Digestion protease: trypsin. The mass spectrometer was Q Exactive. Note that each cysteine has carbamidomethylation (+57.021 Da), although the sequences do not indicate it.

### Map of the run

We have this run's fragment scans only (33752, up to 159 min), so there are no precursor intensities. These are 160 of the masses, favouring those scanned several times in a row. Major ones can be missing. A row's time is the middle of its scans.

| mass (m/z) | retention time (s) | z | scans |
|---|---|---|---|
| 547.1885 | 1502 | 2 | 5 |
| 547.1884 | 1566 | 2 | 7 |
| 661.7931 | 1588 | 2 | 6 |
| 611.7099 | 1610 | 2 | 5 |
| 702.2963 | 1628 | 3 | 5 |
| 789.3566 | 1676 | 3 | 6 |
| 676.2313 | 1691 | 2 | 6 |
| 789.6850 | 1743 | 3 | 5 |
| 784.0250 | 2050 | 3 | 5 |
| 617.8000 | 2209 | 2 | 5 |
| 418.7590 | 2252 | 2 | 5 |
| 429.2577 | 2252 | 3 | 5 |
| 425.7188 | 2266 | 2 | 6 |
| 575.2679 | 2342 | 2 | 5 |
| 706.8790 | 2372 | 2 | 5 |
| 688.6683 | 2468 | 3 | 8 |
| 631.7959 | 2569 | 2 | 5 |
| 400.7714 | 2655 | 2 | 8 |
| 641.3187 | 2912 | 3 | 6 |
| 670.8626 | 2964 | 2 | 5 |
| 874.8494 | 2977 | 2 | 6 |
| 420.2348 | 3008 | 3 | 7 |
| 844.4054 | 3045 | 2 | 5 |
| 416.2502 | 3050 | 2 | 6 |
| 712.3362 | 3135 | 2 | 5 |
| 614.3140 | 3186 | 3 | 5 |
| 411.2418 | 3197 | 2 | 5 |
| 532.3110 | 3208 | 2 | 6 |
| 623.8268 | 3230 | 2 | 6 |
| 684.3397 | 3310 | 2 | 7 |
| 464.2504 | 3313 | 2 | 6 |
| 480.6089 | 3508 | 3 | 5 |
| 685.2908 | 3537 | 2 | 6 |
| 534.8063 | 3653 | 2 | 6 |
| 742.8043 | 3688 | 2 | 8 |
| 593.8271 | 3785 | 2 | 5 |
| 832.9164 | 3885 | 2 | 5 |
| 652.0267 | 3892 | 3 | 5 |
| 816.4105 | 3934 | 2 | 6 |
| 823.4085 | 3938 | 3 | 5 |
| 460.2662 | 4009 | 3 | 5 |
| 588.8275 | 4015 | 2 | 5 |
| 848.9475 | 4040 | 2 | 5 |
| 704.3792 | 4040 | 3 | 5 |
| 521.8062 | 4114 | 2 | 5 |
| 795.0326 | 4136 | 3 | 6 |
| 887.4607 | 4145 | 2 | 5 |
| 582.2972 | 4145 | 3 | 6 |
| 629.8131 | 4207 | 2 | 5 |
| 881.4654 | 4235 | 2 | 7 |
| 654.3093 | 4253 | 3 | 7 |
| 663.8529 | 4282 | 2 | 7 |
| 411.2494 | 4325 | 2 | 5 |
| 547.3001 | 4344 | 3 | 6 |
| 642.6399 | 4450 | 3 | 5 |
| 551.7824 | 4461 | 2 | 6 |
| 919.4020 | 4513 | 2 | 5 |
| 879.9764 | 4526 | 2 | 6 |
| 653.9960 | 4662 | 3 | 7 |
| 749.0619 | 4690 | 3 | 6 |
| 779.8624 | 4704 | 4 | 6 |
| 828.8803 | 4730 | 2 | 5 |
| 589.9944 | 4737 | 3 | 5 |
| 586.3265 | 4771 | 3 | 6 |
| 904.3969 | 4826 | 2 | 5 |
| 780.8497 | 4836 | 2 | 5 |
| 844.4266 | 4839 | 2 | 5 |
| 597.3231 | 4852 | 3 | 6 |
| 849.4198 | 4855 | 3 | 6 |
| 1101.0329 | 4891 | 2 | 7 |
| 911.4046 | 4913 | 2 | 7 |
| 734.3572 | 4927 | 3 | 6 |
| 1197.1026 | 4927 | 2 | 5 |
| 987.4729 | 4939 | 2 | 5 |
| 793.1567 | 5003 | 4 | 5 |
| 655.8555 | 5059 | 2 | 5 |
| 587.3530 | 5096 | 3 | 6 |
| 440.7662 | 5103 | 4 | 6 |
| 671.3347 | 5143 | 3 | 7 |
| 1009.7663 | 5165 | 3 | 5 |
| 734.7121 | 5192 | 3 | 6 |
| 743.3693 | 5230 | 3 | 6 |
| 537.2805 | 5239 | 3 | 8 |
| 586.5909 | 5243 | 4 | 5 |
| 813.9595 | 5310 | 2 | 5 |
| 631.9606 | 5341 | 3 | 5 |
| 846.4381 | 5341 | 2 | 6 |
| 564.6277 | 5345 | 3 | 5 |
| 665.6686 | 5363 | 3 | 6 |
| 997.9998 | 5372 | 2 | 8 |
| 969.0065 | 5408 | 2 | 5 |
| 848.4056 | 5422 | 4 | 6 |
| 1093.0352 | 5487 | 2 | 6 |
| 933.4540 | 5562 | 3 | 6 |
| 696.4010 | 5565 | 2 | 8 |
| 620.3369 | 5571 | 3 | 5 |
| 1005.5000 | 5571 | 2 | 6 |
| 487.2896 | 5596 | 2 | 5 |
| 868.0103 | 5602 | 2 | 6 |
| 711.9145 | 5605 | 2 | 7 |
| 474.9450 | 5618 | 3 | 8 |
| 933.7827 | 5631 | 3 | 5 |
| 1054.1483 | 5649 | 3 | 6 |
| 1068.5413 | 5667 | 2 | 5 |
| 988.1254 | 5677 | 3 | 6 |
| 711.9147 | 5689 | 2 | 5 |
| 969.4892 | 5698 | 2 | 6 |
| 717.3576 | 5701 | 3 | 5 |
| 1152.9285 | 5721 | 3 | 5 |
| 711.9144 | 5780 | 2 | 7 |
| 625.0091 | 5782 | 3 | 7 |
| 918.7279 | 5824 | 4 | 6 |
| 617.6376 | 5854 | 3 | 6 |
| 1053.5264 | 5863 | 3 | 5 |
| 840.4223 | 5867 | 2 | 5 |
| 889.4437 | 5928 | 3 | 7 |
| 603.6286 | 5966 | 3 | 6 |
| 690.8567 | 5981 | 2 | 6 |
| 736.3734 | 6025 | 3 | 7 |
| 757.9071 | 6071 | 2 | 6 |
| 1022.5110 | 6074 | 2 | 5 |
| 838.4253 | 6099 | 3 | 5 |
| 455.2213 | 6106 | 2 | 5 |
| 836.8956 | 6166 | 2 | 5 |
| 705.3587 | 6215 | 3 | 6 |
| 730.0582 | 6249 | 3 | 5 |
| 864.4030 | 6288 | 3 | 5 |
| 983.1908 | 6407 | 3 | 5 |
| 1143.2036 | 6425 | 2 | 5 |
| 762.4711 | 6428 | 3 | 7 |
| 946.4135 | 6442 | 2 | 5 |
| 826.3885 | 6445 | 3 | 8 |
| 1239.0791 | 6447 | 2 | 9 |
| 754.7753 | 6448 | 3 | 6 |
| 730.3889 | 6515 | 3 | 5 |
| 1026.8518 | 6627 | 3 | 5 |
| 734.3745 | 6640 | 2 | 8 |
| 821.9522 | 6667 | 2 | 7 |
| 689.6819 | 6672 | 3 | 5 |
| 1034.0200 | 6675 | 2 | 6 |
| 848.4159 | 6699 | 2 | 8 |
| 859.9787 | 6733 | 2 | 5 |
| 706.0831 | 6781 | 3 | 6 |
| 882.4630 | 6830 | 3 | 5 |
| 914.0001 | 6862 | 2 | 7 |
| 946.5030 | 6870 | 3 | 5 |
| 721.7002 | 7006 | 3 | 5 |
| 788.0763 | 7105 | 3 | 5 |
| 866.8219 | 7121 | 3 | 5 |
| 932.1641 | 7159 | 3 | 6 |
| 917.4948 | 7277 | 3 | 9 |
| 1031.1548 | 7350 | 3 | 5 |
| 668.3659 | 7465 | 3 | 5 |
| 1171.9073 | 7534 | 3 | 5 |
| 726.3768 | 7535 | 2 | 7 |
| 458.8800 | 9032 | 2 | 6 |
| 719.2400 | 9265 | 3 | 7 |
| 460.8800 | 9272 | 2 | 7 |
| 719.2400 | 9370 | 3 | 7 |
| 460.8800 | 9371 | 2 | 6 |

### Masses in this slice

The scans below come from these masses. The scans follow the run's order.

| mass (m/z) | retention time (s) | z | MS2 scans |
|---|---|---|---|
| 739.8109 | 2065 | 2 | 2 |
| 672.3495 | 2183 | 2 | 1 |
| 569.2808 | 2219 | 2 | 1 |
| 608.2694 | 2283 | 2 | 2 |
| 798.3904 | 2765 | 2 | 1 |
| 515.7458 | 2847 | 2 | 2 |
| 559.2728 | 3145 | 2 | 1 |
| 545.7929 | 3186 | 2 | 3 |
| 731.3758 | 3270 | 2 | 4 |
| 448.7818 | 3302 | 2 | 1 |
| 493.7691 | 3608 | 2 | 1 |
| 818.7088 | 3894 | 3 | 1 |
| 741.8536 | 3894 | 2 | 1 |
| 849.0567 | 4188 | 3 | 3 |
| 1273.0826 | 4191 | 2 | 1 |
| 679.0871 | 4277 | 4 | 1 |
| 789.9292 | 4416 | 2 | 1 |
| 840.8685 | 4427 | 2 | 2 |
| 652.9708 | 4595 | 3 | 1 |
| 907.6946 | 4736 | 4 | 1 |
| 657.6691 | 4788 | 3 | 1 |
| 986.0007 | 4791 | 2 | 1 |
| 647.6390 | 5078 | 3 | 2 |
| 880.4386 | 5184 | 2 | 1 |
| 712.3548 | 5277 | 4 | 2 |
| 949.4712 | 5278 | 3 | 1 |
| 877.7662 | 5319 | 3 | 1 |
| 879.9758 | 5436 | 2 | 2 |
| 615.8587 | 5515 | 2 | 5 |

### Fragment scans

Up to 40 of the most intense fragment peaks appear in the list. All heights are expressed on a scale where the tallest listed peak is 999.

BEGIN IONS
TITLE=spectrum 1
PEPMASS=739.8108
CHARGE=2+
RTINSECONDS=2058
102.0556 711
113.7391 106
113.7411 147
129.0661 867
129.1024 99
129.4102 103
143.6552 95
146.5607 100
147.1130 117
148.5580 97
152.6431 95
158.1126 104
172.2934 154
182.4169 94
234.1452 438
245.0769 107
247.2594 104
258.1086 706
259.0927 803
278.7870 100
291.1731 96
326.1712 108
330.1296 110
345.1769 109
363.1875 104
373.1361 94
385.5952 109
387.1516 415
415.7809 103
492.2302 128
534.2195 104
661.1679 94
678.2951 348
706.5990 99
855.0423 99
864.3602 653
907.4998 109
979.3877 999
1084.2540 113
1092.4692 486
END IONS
Labelled peaks:
979.3877,y9
129.0661,b2
259.0927,EE internal
102.0556,immonium E
258.1086,b3
864.3602,y8
1092.4692,y10
234.1452,y2
387.1516,b4
678.2951,y6
492.2302,y4
147.1130,y1
330.1296,AEE internal
345.1769,y3-H2O
245.0769,DE internal
363.1875,y3
129.1024,y1-H2O
373.1361,DGEA internal
Ranked matches:
* GAEELDGEADEESK | 0.99

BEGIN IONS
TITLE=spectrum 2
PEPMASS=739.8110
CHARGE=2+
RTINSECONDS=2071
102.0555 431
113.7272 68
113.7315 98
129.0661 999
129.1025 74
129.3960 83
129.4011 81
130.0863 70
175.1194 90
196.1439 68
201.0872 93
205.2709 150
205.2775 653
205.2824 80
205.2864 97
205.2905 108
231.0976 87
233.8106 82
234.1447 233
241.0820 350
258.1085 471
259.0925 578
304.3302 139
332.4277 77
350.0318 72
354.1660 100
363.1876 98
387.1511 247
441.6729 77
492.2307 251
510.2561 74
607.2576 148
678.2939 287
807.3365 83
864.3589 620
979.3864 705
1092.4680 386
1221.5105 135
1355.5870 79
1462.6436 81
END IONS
The same precursor as scan 1 and at about the same time. Shared peaks include scan 1's b4, y2, y3, y4, y6, y8, y9 and y10.
Labelled peaks:
129.0661,b2
979.3864,y9
864.3589,y8
259.0925,EE internal
258.1085,b3
102.0555,immonium E
1092.4680,y10
241.0820,EE-H2O internal
678.2939,y6
492.2307,y4
387.1511,b4
234.1447,y2
607.2576,y5
1221.5105,y11
363.1876,y3
201.0872,AE internal
231.0976,EE-CO internal
807.3365,y7
129.1025,y1-H2O
130.0863,y1-NH3
Ranked matches:
* GAEELDGEADEESK | 0.99

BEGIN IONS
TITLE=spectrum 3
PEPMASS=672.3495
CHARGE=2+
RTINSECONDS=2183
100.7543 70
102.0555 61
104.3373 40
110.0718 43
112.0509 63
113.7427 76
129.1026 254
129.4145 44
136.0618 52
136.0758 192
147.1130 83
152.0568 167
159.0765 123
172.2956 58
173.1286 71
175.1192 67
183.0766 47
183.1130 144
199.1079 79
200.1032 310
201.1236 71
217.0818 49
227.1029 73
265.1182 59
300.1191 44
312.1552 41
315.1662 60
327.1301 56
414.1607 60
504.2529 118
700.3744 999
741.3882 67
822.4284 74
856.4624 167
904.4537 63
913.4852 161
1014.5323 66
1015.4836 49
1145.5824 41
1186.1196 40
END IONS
Labelled peaks:
700.3744,y6
856.4624,y8
913.4852,y9
183.1130,b2-H2O
159.0765,TG internal
504.2529,y4
822.4284,b9-H2O
201.1236,b2
173.1286,a2
175.1192,y1
1014.5323,y10
102.0555,immonium E
315.1662,TGGV internal
217.0818,SE internal
312.1552,b3-H2O
Ranked matches:
* ISETGGVPVNQSR | 0.99

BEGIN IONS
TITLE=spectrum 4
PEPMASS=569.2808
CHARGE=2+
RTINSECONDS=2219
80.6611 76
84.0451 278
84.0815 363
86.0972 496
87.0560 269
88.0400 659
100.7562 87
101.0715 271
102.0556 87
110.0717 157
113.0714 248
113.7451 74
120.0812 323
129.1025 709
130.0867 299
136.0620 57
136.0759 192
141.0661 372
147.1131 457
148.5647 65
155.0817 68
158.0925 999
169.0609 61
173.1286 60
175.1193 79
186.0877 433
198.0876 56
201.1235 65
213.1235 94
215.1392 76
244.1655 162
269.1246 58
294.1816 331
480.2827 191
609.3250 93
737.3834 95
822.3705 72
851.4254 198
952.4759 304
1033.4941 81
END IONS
Labelled peaks:
158.0925,a2
129.1025,y1-H2O
147.1131,y1
186.0877,b2
84.0815,immonium K-NH3
294.1816,y2
120.0812,immonium F
952.4759,y8
130.0867,y1-NH3
84.0451,immonium E-H2O
101.0715,immonium Q
87.0560,a1
851.4254,y7
480.2827,y4
737.3834,y6
609.3250,y5
102.0556,immonium E
169.0609,b2-NH3
269.1246,b3-H2O
Ranked matches:
* NATNQESVFK | 0.99

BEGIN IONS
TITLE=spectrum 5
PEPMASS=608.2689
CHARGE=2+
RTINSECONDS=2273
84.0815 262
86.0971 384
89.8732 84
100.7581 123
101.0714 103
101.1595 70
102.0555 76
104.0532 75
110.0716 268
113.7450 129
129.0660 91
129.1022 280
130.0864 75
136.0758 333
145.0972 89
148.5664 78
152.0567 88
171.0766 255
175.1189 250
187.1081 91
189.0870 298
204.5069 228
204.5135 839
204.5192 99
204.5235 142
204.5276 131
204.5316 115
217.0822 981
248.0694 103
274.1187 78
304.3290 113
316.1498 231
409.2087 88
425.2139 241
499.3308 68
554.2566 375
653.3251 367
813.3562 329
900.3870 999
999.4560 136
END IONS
Labelled peaks:
900.3870,y7
217.0822,b2
554.2566,y4
653.3251,y5
136.0758,immonium Y
813.3562,y6
189.0870,a2
175.1189,y1
425.2139,y3
316.1498,b3
999.4560,y8
248.0694,SC internal
187.1081,VS internal
102.0555,immonium E
Ranked matches:
* TDVSCVEYSR | 0.99

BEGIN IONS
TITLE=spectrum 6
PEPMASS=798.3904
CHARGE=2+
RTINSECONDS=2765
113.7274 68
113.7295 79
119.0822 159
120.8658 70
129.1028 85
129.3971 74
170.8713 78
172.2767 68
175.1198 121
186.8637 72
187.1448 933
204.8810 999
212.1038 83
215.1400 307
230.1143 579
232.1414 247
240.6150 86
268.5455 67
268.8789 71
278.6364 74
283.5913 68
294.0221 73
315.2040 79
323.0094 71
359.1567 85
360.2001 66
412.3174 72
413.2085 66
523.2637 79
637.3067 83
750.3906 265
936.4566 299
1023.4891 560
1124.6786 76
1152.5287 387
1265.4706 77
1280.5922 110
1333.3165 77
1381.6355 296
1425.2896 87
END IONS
Labelled peaks:
187.1448,a2
230.1143,TQ internal
1023.4891,y9
1152.5287,y10
215.1400,b2
936.4566,y8
1381.6355,y12
750.3906,y6
232.1414,y2
175.1198,y1
1280.5922,y11
359.1567,TQE internal
212.1038,TQ-H2O internal
637.3067,y5
523.2637,y4
360.2001,y3
Ranked matches:
* TITQESGELNYQGR | 0.99

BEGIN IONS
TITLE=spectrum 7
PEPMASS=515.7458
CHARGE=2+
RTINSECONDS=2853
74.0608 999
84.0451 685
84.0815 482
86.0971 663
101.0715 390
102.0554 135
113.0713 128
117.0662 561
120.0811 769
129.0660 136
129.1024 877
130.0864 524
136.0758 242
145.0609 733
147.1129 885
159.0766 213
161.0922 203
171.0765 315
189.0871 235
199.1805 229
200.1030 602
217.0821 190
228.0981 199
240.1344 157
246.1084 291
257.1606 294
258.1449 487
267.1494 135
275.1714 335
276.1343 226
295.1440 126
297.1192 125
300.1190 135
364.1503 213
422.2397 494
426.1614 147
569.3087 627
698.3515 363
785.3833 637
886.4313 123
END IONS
Labelled peaks:
74.0608,immonium T
147.1129,y1
129.1024,y1-H2O
120.0811,immonium F
145.0609,b2
84.0451,immonium E-H2O
785.3833,y6
569.3087,y4
117.0662,a2
130.0864,y1-NH3
422.2397,y3
258.1449,y2-NH3
84.0815,immonium K-NH3
101.0715,immonium Q
698.3515,y5
275.1714,y2
171.0765,TS-H2O internal
257.1606,y2-H2O
246.1084,b3
189.0871,TS internal
276.1343,FQ internal
364.1503,SEF internal
159.0766,GT internal
161.0922,TS-CO internal
228.0981,b3-H2O
217.0821,SE internal
267.1494,FF-CO internal
102.0554,immonium E
295.1440,FF internal
886.4313,y7
Ranked matches:
* SGTSEFFQK | 0.99

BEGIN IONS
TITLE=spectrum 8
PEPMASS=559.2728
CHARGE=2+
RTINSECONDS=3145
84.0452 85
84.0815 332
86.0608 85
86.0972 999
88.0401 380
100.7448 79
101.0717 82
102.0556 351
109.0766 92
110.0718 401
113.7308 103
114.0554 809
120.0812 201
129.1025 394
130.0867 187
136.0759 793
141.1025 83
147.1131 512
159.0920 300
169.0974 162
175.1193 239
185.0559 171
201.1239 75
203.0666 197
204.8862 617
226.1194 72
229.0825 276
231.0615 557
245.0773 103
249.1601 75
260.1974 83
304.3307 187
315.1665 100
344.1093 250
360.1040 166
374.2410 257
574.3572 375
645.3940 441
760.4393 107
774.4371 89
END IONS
Labelled peaks:
86.0972,immonium L/I
114.0554,b1
231.0615,DD internal
147.1131,y1
645.3940,y6
129.1025,y1-H2O
88.0401,immonium D
574.3572,y5
102.0556,immonium E
84.0815,immonium K-NH3
229.0825,b2
374.2410,y3
344.1093,b3
203.0666,DD-CO internal
130.0867,y1-NH3
360.1040,DDE internal
245.0773,DE internal
315.1665,SIN internal
774.4371,y7
86.0608,a1
84.0452,immonium E-H2O
260.1974,y2
201.1239,SI internal
Ranked matches:
* [+42.0106]-ADDEASINIK | 0.99

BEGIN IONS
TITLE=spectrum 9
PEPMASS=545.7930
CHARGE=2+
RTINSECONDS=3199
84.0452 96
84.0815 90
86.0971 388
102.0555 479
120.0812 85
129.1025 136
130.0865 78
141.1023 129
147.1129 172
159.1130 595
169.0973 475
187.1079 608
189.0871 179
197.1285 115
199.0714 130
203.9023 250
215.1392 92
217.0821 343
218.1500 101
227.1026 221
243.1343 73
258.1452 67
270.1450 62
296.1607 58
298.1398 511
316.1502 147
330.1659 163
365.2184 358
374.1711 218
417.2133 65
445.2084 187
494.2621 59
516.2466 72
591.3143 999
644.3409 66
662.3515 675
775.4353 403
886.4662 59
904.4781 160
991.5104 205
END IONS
Labelled peaks:
591.3143,y5
662.3515,y6
187.1079,b2
159.1130,a2
298.1398,b3-H2O
102.0555,immonium E
169.0973,b2-H2O
775.4353,y7
86.0971,immonium L/I
365.2184,y3
217.0821,SE internal
227.1026,PE internal
374.1711,PEF internal
991.5104,y9
445.2084,APEF internal
189.0871,SE-CO internal
147.1129,y1
330.1659,SEI internal
904.4781,y8
316.1502,b3
129.1025,y1-H2O
199.0714,SE-H2O internal
218.1500,y2
84.0452,immonium E-H2O
215.1392,EI-CO internal
84.0815,immonium K-NH3
120.0812,immonium F
130.0865,y1-NH3
243.1343,EI internal
644.3409,y6-H2O
494.2621,y4
886.4662,y8-H2O
296.1607,y5^2
Ranked matches:
* VSEIAPEFAK | 0.99

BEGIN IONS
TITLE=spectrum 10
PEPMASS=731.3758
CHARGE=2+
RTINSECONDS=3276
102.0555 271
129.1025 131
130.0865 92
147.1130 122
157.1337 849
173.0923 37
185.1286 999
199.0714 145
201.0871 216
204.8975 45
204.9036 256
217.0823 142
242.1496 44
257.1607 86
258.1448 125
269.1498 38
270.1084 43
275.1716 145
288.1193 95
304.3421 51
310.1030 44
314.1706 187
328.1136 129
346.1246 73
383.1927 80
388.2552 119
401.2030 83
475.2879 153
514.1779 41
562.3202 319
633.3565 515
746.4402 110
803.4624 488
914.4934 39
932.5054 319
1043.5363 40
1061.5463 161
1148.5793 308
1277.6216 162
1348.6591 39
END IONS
Labelled peaks:
185.1286,b2
157.1337,a2
633.3565,y6
803.4624,y8
932.5054,y9
562.3202,y5
1148.5793,y11
102.0555,immonium E
201.0871,AE internal
314.1706,b3
1277.6216,y12
1061.5463,y10
475.2879,y4
199.0714,ES-H2O internal
275.1716,y2
217.0823,ES internal
129.1025,y1-H2O
328.1136,ESE-H2O internal
258.1448,y2-NH3
147.1130,y1
388.2552,y3
746.4402,y7
288.1193,AES internal
130.0865,y1-NH3
257.1607,y2-H2O
401.2030,b4
383.1927,b4-H2O
346.1246,ESE internal
242.1496,LQ internal
270.1084,AES-H2O internal
1043.5363,y10-H2O
914.4934,y9-H2O
1348.6591,y13
173.0923,AE-CO internal
Ranked matches:
* LAESEEGLASSLQK | 0.99

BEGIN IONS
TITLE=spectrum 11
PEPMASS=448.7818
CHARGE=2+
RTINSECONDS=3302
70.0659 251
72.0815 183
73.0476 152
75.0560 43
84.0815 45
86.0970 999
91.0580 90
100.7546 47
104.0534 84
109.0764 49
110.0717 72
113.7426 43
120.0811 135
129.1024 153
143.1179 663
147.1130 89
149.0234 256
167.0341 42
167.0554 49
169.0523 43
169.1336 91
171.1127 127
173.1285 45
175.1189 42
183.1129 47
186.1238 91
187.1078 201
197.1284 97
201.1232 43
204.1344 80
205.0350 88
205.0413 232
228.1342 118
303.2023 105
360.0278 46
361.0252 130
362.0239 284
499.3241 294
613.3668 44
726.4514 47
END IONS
Labelled peaks:
86.0970,immonium L/I
143.1179,a2
499.3241,y5
70.0659,immonium P
187.1078,y2-NH3
72.0815,immonium V
129.1024,y1-H2O
171.1127,b2
228.1342,LN internal
303.2023,y3
197.1284,PV internal
186.1238,y2-H2O
169.1336,PV-CO internal
147.1130,y1
204.1344,y2
726.4514,y7
84.0815,immonium K-NH3
613.3668,y6
Ranked matches:
* GILNPVVGK | 0.99

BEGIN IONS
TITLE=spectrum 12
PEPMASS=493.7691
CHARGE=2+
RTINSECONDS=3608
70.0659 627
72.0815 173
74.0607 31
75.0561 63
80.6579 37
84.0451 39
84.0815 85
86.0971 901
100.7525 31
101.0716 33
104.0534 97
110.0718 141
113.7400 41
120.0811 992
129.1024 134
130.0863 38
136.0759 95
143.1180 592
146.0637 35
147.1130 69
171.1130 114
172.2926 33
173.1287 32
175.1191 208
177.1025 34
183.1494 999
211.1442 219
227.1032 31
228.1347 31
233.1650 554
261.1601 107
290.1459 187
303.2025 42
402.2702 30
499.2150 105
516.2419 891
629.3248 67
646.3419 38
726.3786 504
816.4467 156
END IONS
Labelled peaks:
183.1494,LP-CO internal
120.0811,immonium F
86.0971,immonium L/I
516.2419,y4
70.0659,immonium P
233.1650,a2
726.3786,y6
211.1442,LP internal
175.1191,y1
290.1459,y2
261.1601,b2
499.2150,y4-NH3
629.3248,y5
84.0451,immonium E-H2O
227.1032,PE internal
Ranked matches:
* FLPIPEDR | 0.85

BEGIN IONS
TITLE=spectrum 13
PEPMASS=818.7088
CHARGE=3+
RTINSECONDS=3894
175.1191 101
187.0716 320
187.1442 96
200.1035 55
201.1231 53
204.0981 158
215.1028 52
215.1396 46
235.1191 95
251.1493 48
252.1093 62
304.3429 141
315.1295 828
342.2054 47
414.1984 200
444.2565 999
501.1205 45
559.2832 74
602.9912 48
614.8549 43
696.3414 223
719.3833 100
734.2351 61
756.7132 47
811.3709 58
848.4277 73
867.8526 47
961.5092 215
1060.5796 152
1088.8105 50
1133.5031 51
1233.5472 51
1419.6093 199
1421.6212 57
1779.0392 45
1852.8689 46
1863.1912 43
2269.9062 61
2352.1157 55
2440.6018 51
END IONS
Labelled peaks:
444.2565,y4
315.1295,b3
187.0716,b2
696.3414,y6
414.1984,b4
1419.6093,y13
175.1191,y1
559.2832,y5
252.1093,NH internal
811.3709,y7
200.1035,AQ internal
1233.5472,y11
251.1493,HL internal
Ranked matches:
* DAQVWANHLADTSSFDHDPTAR | 0.90

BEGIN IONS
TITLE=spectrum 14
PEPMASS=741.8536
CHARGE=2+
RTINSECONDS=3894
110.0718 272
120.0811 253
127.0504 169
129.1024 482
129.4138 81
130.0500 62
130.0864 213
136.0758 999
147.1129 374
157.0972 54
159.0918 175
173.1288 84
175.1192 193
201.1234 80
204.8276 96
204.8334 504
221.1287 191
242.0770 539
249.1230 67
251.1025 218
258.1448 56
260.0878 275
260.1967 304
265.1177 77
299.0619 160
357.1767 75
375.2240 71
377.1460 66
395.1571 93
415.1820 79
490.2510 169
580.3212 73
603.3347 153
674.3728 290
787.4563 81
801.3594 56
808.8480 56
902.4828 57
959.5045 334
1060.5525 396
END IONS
Labelled peaks:
136.0758,immonium Y
242.0770,b3-H2O
129.1024,y1-H2O
1060.5525,y10
147.1129,y1
959.5045,y9
260.1967,y2
674.3728,y6
260.0878,b3
130.0864,y1-NH3
127.0504,b2-H2O
490.2510,y4
603.3347,y5
787.4563,y7
415.1820,AIDD internal
265.1177,YT internal
357.1767,GDIA internal
375.2240,y3
902.4828,y8
Ranked matches:
* GSDYTGDIAIDDIK | 0.99

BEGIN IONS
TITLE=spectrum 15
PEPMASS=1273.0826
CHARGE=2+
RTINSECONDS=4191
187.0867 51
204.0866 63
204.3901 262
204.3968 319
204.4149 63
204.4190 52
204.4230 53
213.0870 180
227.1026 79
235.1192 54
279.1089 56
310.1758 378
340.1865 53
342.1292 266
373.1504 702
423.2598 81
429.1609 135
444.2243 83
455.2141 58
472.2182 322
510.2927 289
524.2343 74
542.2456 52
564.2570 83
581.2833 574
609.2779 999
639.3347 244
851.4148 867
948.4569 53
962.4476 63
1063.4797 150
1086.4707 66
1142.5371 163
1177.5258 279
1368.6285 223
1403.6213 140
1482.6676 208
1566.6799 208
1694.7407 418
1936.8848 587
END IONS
Labelled peaks: -
Ranked matches: no reliable match

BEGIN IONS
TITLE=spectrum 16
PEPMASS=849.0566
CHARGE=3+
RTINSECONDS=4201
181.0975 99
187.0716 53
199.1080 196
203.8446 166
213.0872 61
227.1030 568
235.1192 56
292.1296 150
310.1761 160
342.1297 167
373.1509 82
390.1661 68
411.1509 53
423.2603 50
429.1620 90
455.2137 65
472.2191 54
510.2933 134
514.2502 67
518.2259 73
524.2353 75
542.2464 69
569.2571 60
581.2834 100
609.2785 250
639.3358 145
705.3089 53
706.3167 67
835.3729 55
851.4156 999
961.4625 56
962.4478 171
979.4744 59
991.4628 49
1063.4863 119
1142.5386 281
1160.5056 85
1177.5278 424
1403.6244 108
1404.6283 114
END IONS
Labelled peaks: -
Ranked matches: not identified

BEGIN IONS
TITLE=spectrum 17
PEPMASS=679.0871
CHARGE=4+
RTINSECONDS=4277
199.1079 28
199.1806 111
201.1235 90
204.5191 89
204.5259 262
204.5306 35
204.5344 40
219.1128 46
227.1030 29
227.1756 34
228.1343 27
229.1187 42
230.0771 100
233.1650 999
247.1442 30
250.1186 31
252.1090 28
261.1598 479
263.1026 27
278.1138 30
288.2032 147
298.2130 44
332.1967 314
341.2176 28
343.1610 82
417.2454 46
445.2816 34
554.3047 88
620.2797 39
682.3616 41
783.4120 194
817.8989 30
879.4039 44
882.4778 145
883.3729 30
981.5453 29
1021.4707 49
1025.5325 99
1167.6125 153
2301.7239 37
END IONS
Labelled peaks:
233.1650,a2
261.1598,b2
332.1967,b3
783.4120,y6
1167.6125,y10
288.2032,y2
882.4778,y7
199.1806,LL-CO internal
230.0771,DN internal
201.1235,VT internal
554.3047,y4
343.1610,LDN internal
417.2454,y3
298.2130,IAL internal
229.1187,LD internal
682.3616,y5
227.1756,LL internal
445.2816,b4
250.1186,NY-CO internal
278.1138,NY internal
817.8989,y15^2
981.5453,y8
252.1090,GGH internal
Ranked matches:
* FIALLDNYESEGGHGEVVTQHEIR | 0.99

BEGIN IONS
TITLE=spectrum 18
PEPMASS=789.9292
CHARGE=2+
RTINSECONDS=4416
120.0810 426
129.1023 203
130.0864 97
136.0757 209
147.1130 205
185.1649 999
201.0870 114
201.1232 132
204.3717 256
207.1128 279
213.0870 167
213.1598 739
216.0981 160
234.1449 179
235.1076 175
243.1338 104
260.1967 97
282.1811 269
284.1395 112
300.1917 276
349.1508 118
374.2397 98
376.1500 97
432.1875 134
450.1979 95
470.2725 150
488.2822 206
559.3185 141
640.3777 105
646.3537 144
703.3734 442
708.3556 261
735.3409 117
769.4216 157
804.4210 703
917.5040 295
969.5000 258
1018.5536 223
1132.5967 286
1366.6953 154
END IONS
Labelled peaks:
185.1649,a2
213.1598,b2
804.4210,y8
703.3734,y7
120.0810,immonium F
917.5040,y9
1132.5967,y11
207.1128,SF-CO internal
300.1917,b3
282.1811,b3-H2O
1018.5536,y10
488.2822,y4
147.1130,y1
129.1023,y1-H2O
235.1076,SF internal
216.0981,NT internal
1366.6953,y13
470.2725,y4-H2O
646.3537,y6
559.3185,y5
201.1232,LS internal
349.1508,SFN internal
374.2397,y3
260.1967,y2
130.0864,y1-NH3
450.1979,SFNT internal
Ranked matches:
* VLSFNTLTGSANNLK | 0.99

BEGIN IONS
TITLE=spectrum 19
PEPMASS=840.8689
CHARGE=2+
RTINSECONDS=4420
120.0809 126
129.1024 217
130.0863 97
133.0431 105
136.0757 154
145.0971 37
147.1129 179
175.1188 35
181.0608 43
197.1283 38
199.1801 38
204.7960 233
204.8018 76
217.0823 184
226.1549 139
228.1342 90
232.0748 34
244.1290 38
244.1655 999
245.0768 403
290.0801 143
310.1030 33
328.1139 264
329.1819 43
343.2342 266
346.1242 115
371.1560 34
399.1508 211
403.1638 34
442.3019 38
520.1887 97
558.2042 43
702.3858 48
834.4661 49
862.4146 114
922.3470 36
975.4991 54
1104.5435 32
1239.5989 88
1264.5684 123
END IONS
Labelled peaks:
244.1655,y2
245.0768,b2
343.2342,y3
328.1139,b3-H2O
129.1024,y1-H2O
399.1508,b4-H2O
217.0823,a2
147.1129,y1
290.0801,CE internal
226.1549,y2-H2O
1264.5684,y10
346.1242,b3
862.4146,y7
133.0431,immonium C(cam)
130.0863,y1-NH3
520.1887,CEMV internal
975.4991,y8
702.3858,y6
197.1283,VP internal
442.3019,y4
232.0748,AC internal
403.1638,CEI internal
1104.5435,y9
Ranked matches:
* DETACEICEMVVPK | 0.99

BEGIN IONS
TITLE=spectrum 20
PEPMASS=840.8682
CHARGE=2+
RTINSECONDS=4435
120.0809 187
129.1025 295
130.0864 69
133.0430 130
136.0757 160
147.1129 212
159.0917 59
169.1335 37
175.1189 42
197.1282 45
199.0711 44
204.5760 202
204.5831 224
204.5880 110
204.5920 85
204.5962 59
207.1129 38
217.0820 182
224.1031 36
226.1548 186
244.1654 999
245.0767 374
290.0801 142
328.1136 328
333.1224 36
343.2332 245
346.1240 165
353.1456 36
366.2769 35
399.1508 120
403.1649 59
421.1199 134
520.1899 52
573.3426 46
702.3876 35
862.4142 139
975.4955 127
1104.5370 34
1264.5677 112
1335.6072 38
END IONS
Same precursor as scan 19 and at about the same time. Shared peaks include scan 19's y1, y2, y3, y6, y7, y8, y9 and y10.
Labelled peaks:
244.1654,y2
245.0767,b2
328.1136,b3-H2O
129.1025,y1-H2O
343.2332,y3
147.1129,y1
226.1548,y2-H2O
217.0820,a2
346.1240,b3
290.0801,CE internal
862.4142,y7
421.1199,CEM internal
133.0430,immonium C(cam)
975.4955,y8
399.1508,b4-H2O
1264.5677,y10
130.0864,y1-NH3
403.1649,CEI internal
520.1899,CEMV internal
573.3426,y5
197.1282,VP internal
1335.6072,y11
169.1335,VP-CO internal
333.1224,TAC internal
702.3876,y6
1104.5370,y9
Ranked matches:
* DETACEICEMVVPK | 0.99

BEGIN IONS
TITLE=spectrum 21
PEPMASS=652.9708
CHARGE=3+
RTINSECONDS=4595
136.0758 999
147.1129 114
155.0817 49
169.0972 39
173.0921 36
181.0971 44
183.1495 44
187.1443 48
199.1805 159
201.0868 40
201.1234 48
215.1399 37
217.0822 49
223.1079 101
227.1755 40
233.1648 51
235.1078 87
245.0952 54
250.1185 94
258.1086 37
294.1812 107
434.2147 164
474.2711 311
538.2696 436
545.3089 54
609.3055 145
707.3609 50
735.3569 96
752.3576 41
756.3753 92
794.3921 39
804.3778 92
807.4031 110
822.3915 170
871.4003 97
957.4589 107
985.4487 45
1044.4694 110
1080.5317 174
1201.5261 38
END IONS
Labelled peaks:
136.0758,immonium Y
538.2696,y4
474.2711,y4-CH4SO
822.3915,b7
434.2147,b3
609.3055,y5
147.1129,y1
807.4031,y7-CH4SO
294.1812,y2
957.4589,a8
871.4003,y7
735.3569,b6
250.1185,a2
804.3778,b7-H2O
756.3753,y6
235.1078,FS internal
245.0952,PM[+15.9949] internal
545.3089,y5-CH4SO
707.3609,a6
217.0822,TD internal
155.0817,PG internal
985.4487,b8
794.3921,a7
169.0972,AP internal
1201.5261,b10
Ranked matches:
* NYRPGFSYTDFAPM[+15.9949]FK | 0.99

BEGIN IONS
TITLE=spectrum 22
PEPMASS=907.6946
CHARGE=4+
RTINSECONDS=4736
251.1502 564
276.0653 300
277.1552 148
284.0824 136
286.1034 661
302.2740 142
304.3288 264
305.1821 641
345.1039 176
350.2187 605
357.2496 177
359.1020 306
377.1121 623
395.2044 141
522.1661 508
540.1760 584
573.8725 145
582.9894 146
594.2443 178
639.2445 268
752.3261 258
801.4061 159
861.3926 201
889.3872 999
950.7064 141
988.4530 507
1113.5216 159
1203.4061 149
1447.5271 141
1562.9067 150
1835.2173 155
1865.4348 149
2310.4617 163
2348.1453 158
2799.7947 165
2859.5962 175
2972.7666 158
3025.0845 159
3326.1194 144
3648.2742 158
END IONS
Labelled peaks:
889.3872,b7
305.1821,y3
377.1121,b3
350.2187,VLH internal
540.1760,b4
251.1502,LH internal
522.1661,b4-H2O
988.4530,b8
359.1020,b3-H2O
276.0653,b2
639.2445,b5
752.3261,b6
861.3926,a7
395.2044,HVAS internal
Ranked matches:
* DCTYVLHVASPFPAENPRDEMEVIRPAVEGTK | 0.90

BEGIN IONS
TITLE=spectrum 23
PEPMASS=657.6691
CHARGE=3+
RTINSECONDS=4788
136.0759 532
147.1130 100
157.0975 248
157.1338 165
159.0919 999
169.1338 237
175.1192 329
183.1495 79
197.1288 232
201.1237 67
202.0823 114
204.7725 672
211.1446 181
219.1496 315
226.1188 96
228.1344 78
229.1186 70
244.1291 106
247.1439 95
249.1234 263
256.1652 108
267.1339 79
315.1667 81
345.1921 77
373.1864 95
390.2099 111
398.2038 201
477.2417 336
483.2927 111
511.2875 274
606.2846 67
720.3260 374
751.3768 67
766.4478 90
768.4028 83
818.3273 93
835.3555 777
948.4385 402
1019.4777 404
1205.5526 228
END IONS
Labelled peaks:
159.0919,immonium W
835.3555,y7
1019.4777,y9
948.4385,y8
720.3260,y6
477.2417,y4
175.1192,y1
511.2875,PVSNL internal
157.0975,b2
169.1338,VP-CO internal
197.1288,VP internal
1205.5526,y10
398.2038,PVSN internal
202.0823,SN internal
390.2099,y3
256.1652,b3
373.1864,y3-NH3
818.3273,y7-NH3
766.4478,b8
315.1667,SNL internal
228.1344,NL internal
229.1186,ID internal
606.2846,y5
201.1237,ID-CO internal
Ranked matches:
* VGVPVSNLWAIDNESSQR | 0.99

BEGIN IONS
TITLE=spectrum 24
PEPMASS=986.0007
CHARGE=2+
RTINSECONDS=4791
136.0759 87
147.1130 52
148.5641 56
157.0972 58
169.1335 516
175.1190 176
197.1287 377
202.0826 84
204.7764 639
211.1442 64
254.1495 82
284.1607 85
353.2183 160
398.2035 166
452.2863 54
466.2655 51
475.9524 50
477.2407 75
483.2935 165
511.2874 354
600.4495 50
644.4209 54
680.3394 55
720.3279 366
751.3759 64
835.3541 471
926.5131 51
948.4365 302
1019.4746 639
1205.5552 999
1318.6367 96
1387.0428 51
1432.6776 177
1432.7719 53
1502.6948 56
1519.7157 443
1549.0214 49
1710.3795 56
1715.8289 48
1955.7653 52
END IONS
Same neutral mass as scan 23, at another charge and at about the same time. Recurring here: that scan's b2, y1, y4, y6, y7, y8, y9 and y10.
Labelled peaks:
1205.5552,y10
1019.4746,y9
169.1335,VP-CO internal
835.3541,y7
1519.7157,y13
197.1287,VP internal
720.3279,y6
511.2874,PVSNL internal
948.4365,y8
1432.6776,y12
175.1190,y1
398.2035,PVSN internal
353.2183,b4
1318.6367,y11
284.1607,PVS internal
202.0826,SN internal
254.1495,GVP internal
477.2407,y4
157.0972,b2
1502.6948,y13-NH3
452.2863,b5
1715.8289,y15
Ranked matches:
* VGVPVSNLWAIDNESSQR | 0.99

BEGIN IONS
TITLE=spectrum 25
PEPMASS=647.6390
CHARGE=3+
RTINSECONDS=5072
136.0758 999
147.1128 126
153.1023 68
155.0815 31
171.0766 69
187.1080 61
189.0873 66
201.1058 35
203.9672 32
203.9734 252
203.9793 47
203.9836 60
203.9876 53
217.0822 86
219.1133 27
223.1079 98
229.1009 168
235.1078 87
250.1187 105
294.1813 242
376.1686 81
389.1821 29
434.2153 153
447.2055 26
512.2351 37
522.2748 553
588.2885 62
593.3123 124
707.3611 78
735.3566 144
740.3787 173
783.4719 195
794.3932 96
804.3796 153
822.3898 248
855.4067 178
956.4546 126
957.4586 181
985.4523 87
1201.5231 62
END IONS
Compared with scan 21, this peptide measures about 16.00 Da lighter. Recurring here: scan 21's b3, b6, b7, b8, b10, y1 and y2. Moved by the same mass: that scan's y4 to 522.2748, y5 to 593.3123, y6 to 740.3787, y7 to 855.4067.
Labelled peaks:
136.0758,immonium Y
522.2748,y4
822.3898,b7
294.1813,y2
957.4586,a8
855.4067,y7
740.3787,y6
229.1009,PM internal
434.2153,b3
804.3796,b7-H2O
735.3566,b6
956.4546,y8
147.1128,y1
593.3123,y5
250.1187,a2
794.3932,a7
235.1078,FS internal
985.4523,b8
217.0822,TD internal
376.1686,PMF internal
707.3611,a6
189.0873,TD-CO internal
1201.5231,b10
588.2885,b5
201.1058,PM-CO internal
155.0815,PG internal
389.1821,PGFS internal
219.1133,FA internal
447.2055,FAPM internal
Ranked matches:
* NYRPGFSYTDFAPMFK | 0.99

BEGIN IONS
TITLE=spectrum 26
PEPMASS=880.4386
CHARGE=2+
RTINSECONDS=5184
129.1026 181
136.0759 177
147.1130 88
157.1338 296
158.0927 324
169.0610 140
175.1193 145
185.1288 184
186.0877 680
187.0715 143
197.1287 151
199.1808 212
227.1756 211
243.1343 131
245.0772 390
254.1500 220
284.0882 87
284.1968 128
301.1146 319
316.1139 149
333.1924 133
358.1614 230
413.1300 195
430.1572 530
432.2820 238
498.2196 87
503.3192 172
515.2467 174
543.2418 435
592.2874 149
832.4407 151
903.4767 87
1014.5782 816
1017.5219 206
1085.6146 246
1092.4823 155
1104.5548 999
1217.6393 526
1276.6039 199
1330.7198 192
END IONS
Labelled peaks:
1104.5548,y11
186.0877,b2
430.1572,b4
1217.6393,y12
543.2418,b5
245.0772,DE internal
158.0927,a2
301.1146,b3
157.1338,AL-CO internal
432.2820,y4
358.1614,DEL internal
199.1808,LI-CO internal
227.1756,LI internal
1017.5219,y10
413.1300,b4-NH3
1330.7198,y13
185.1288,AL internal
129.1026,y1-H2O
515.2467,a5
503.3192,y5
832.4407,y8
316.1139,ADE internal
187.0715,AD internal
169.0610,b2-NH3
243.1343,EL internal
147.1130,y1
284.0882,b3-NH3
903.4767,y9
Ranked matches:
* NADELISNAEEAATALK | 0.99

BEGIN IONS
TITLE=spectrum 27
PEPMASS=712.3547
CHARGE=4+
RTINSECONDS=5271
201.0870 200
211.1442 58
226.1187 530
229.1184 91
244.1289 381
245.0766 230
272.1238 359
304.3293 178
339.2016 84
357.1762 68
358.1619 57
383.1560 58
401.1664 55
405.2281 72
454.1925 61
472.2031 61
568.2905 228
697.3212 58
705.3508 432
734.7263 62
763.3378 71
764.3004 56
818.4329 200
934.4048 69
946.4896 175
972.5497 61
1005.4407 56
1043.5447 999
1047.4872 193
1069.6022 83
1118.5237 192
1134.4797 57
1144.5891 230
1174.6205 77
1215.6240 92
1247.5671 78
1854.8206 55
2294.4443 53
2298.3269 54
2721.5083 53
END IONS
Labelled peaks:
1043.5447,y8
226.1187,PQ internal
705.3508,y5
244.1289,a3
272.1238,b3
1144.5891,y9
568.2905,y4
818.4329,y6
201.0870,EA internal
946.4896,y7
1215.6240,y10
229.1184,VE internal
339.2016,PQL internal
405.2281,y3
357.1762,GVEA internal
472.2031,b5
454.1925,b5-H2O
383.1560,b4-H2O
401.1664,b4
Ranked matches:
* DGVEALGGSFHDYGILATPQLHYMVR | 0.90

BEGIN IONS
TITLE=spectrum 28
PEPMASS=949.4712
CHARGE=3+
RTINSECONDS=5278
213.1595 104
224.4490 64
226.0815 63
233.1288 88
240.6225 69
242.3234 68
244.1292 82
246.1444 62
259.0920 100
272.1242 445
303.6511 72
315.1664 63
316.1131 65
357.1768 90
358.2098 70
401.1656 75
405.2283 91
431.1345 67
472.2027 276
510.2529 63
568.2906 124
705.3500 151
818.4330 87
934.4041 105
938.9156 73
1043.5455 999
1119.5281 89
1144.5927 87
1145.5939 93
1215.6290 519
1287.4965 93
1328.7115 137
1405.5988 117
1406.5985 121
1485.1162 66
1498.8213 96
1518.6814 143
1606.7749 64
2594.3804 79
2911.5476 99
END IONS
Same neutral mass as scan 27, in a different charge state and at about the same time. The peaks in common include scan 27's b5, y3, y4, y5, y6, y8, y9 and y10.
Labelled peaks:
1043.5455,y8
1215.6290,y10
272.1242,b3
472.2027,b5
705.3500,y5
1518.6814,b15
1328.7115,y11
568.2906,y4
1406.5985,b14 M+1
1405.5988,b14
1498.8213,y13
1145.5939,y9 M+1
405.2283,y3
357.1768,GVEA internal
818.4330,y6
1144.5927,y9
244.1292,a3
401.1656,b4
315.1664,LGGS internal
Ranked matches:
* DGVEALGGSFHDYGILATPQLHYMVR | 0.99

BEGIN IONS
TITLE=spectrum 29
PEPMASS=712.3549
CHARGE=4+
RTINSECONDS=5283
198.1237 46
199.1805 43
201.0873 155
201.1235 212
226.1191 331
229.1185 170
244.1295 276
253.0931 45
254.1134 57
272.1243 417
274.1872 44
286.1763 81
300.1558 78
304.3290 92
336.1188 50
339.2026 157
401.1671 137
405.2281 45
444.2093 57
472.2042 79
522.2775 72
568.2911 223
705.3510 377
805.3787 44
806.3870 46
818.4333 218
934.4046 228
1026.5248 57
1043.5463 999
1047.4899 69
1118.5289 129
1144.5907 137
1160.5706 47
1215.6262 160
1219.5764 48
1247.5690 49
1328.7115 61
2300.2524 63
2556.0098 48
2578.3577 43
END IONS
Same precursor as scan 27 and at about the same time. Shared peaks include scan 27's b5, y3, y4, y5, y6, y8, y9 and y10.
Labelled peaks:
1043.5463,y8
272.1243,b3
705.3510,y5
226.1191,PQ internal
244.1295,a3
568.2911,y4
818.4333,y6
201.1235,VE-CO internal
229.1185,VE internal
1215.6262,y10
339.2026,PQL internal
201.0873,EA internal
401.1671,b4
1144.5907,y9
286.1763,LAT internal
472.2042,b5
300.1558,VEA internal
522.2775,y8^2
1328.7115,y11
254.1134,b3-H2O
444.2093,a5
1026.5248,y8-NH3
336.1188,DYG internal
198.1237,PQ-CO internal
405.2281,y3
253.0931,HD internal
274.1872,y2
Ranked matches:
* DGVEALGGSFHDYGILATPQLHYMVR | 0.90

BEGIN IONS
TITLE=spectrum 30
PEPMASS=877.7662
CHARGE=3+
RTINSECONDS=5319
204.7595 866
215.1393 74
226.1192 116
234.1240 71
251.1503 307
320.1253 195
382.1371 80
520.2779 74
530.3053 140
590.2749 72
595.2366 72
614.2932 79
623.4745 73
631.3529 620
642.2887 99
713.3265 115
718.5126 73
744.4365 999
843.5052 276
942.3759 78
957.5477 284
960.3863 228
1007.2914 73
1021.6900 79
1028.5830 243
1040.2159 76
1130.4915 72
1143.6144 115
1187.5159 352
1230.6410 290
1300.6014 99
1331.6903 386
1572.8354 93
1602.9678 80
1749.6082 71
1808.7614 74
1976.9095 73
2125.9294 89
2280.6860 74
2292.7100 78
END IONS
Labelled peaks:
744.4365,y6
631.3529,y5
1331.6903,y12
1187.5159,b11
251.1503,b2
1230.6410,y11
957.5477,y8
843.5052,y7
1028.5830,y9
960.3863,b8
530.3053,y4
713.3265,b6
1143.6144,y10
1300.6014,b12
642.2887,b5
1572.8354,y15
382.1371,HED internal
614.2932,a5
942.3759,b8-H2O
215.1393,IT internal
1130.4915,b10
Ranked matches:
* LHEDFACSVAGITSDANVLTNQLR | 0.99

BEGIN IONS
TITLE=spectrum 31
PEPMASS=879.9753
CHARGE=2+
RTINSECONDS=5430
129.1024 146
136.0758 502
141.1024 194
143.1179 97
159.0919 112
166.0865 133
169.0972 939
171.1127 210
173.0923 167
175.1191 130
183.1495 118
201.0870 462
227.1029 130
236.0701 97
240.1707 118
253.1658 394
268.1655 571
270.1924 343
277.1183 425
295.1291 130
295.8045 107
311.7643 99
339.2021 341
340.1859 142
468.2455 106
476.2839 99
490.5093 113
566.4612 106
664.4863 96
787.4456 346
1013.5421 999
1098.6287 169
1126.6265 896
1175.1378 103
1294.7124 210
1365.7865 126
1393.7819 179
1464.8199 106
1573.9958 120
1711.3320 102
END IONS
Labelled peaks:
1013.5421,b9
169.0972,PA internal
1126.6265,b10
268.1655,PAV internal
136.0758,immonium Y
201.0870,AE internal
277.1183,y2-H2O
253.1658,b2-NH3
787.4456,b7
270.1924,b2
339.2021,PAVA internal
171.1127,AV internal
1294.7124,b12
141.1024,PA-CO internal
1393.7819,b13
1098.6287,a10
173.0923,AE-CO internal
340.1859,PEL internal
166.0865,y1
227.1029,PE internal
295.1291,y2
1365.7865,a13
468.2455,PAVAE internal
1464.8199,b14
143.1179,AV-CO internal
Ranked matches:
* IRPGYLSPELPAVAEF | 0.99

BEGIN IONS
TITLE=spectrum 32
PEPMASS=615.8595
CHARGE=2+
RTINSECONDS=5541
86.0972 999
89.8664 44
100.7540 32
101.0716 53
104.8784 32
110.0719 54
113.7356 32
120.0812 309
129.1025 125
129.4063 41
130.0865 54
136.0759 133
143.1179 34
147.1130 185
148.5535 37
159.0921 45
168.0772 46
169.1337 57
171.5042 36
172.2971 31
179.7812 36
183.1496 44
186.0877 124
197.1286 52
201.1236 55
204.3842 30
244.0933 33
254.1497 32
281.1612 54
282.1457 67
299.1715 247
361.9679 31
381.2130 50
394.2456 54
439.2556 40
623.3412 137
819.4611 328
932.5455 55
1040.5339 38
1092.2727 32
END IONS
Labelled peaks: -
Ranked matches: none found

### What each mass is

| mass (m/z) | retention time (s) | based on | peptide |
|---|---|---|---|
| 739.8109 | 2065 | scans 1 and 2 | GAEELDGEADEESK |
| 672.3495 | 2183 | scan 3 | ISETGGVPVNQSR |
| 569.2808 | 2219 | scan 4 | NATNQESVFK |
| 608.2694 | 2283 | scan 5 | TDVSCVEYSR |
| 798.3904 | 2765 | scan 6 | TITQESGELNYQGR |
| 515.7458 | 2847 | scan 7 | SGTSEFFQK |
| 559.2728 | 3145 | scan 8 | [+42.0106]-ADDEASINIK |
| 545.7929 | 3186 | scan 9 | VSEIAPEFAK |
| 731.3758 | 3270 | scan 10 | LAESEEGLASSLQK |
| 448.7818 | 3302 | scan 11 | GILNPVVGK |
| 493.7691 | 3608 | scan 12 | FLPIPEDR |
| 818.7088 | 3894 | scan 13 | DAQVWANHLADTSSFDHDPTAR |
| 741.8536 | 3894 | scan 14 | GSDYTGDIAIDDIK |
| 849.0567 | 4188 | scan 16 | unknown |
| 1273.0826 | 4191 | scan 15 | unknown |
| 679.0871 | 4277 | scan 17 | FIALLDNYESEGGHGEVVTQHEIR |
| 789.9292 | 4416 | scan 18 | VLSFNTLTGSANNLK |
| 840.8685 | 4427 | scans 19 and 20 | DETACEICEMVVPK |
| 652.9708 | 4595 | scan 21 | NYRPGFSYTDFAPM[+15.9949]FK |
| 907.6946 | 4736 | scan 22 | DCTYVLHVASPFPAENPRDEMEVIRPAVEGTK |
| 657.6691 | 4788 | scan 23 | VGVPVSNLWAIDNESSQR |
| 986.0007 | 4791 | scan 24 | VGVPVSNLWAIDNESSQR |
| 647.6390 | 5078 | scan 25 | NYRPGFSYTDFAPMFK |
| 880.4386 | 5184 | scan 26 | NADELISNAEEAATALK |
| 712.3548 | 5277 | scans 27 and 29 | DGVEALGGSFHDYGILATPQLHYMVR |
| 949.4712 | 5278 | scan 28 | DGVEALGGSFHDYGILATPQLHYMVR |
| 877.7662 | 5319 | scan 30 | LHEDFACSVAGITSDANVLTNQLR |
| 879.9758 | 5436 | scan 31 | IRPGYLSPELPAVAEF |
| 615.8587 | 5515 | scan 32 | unknown |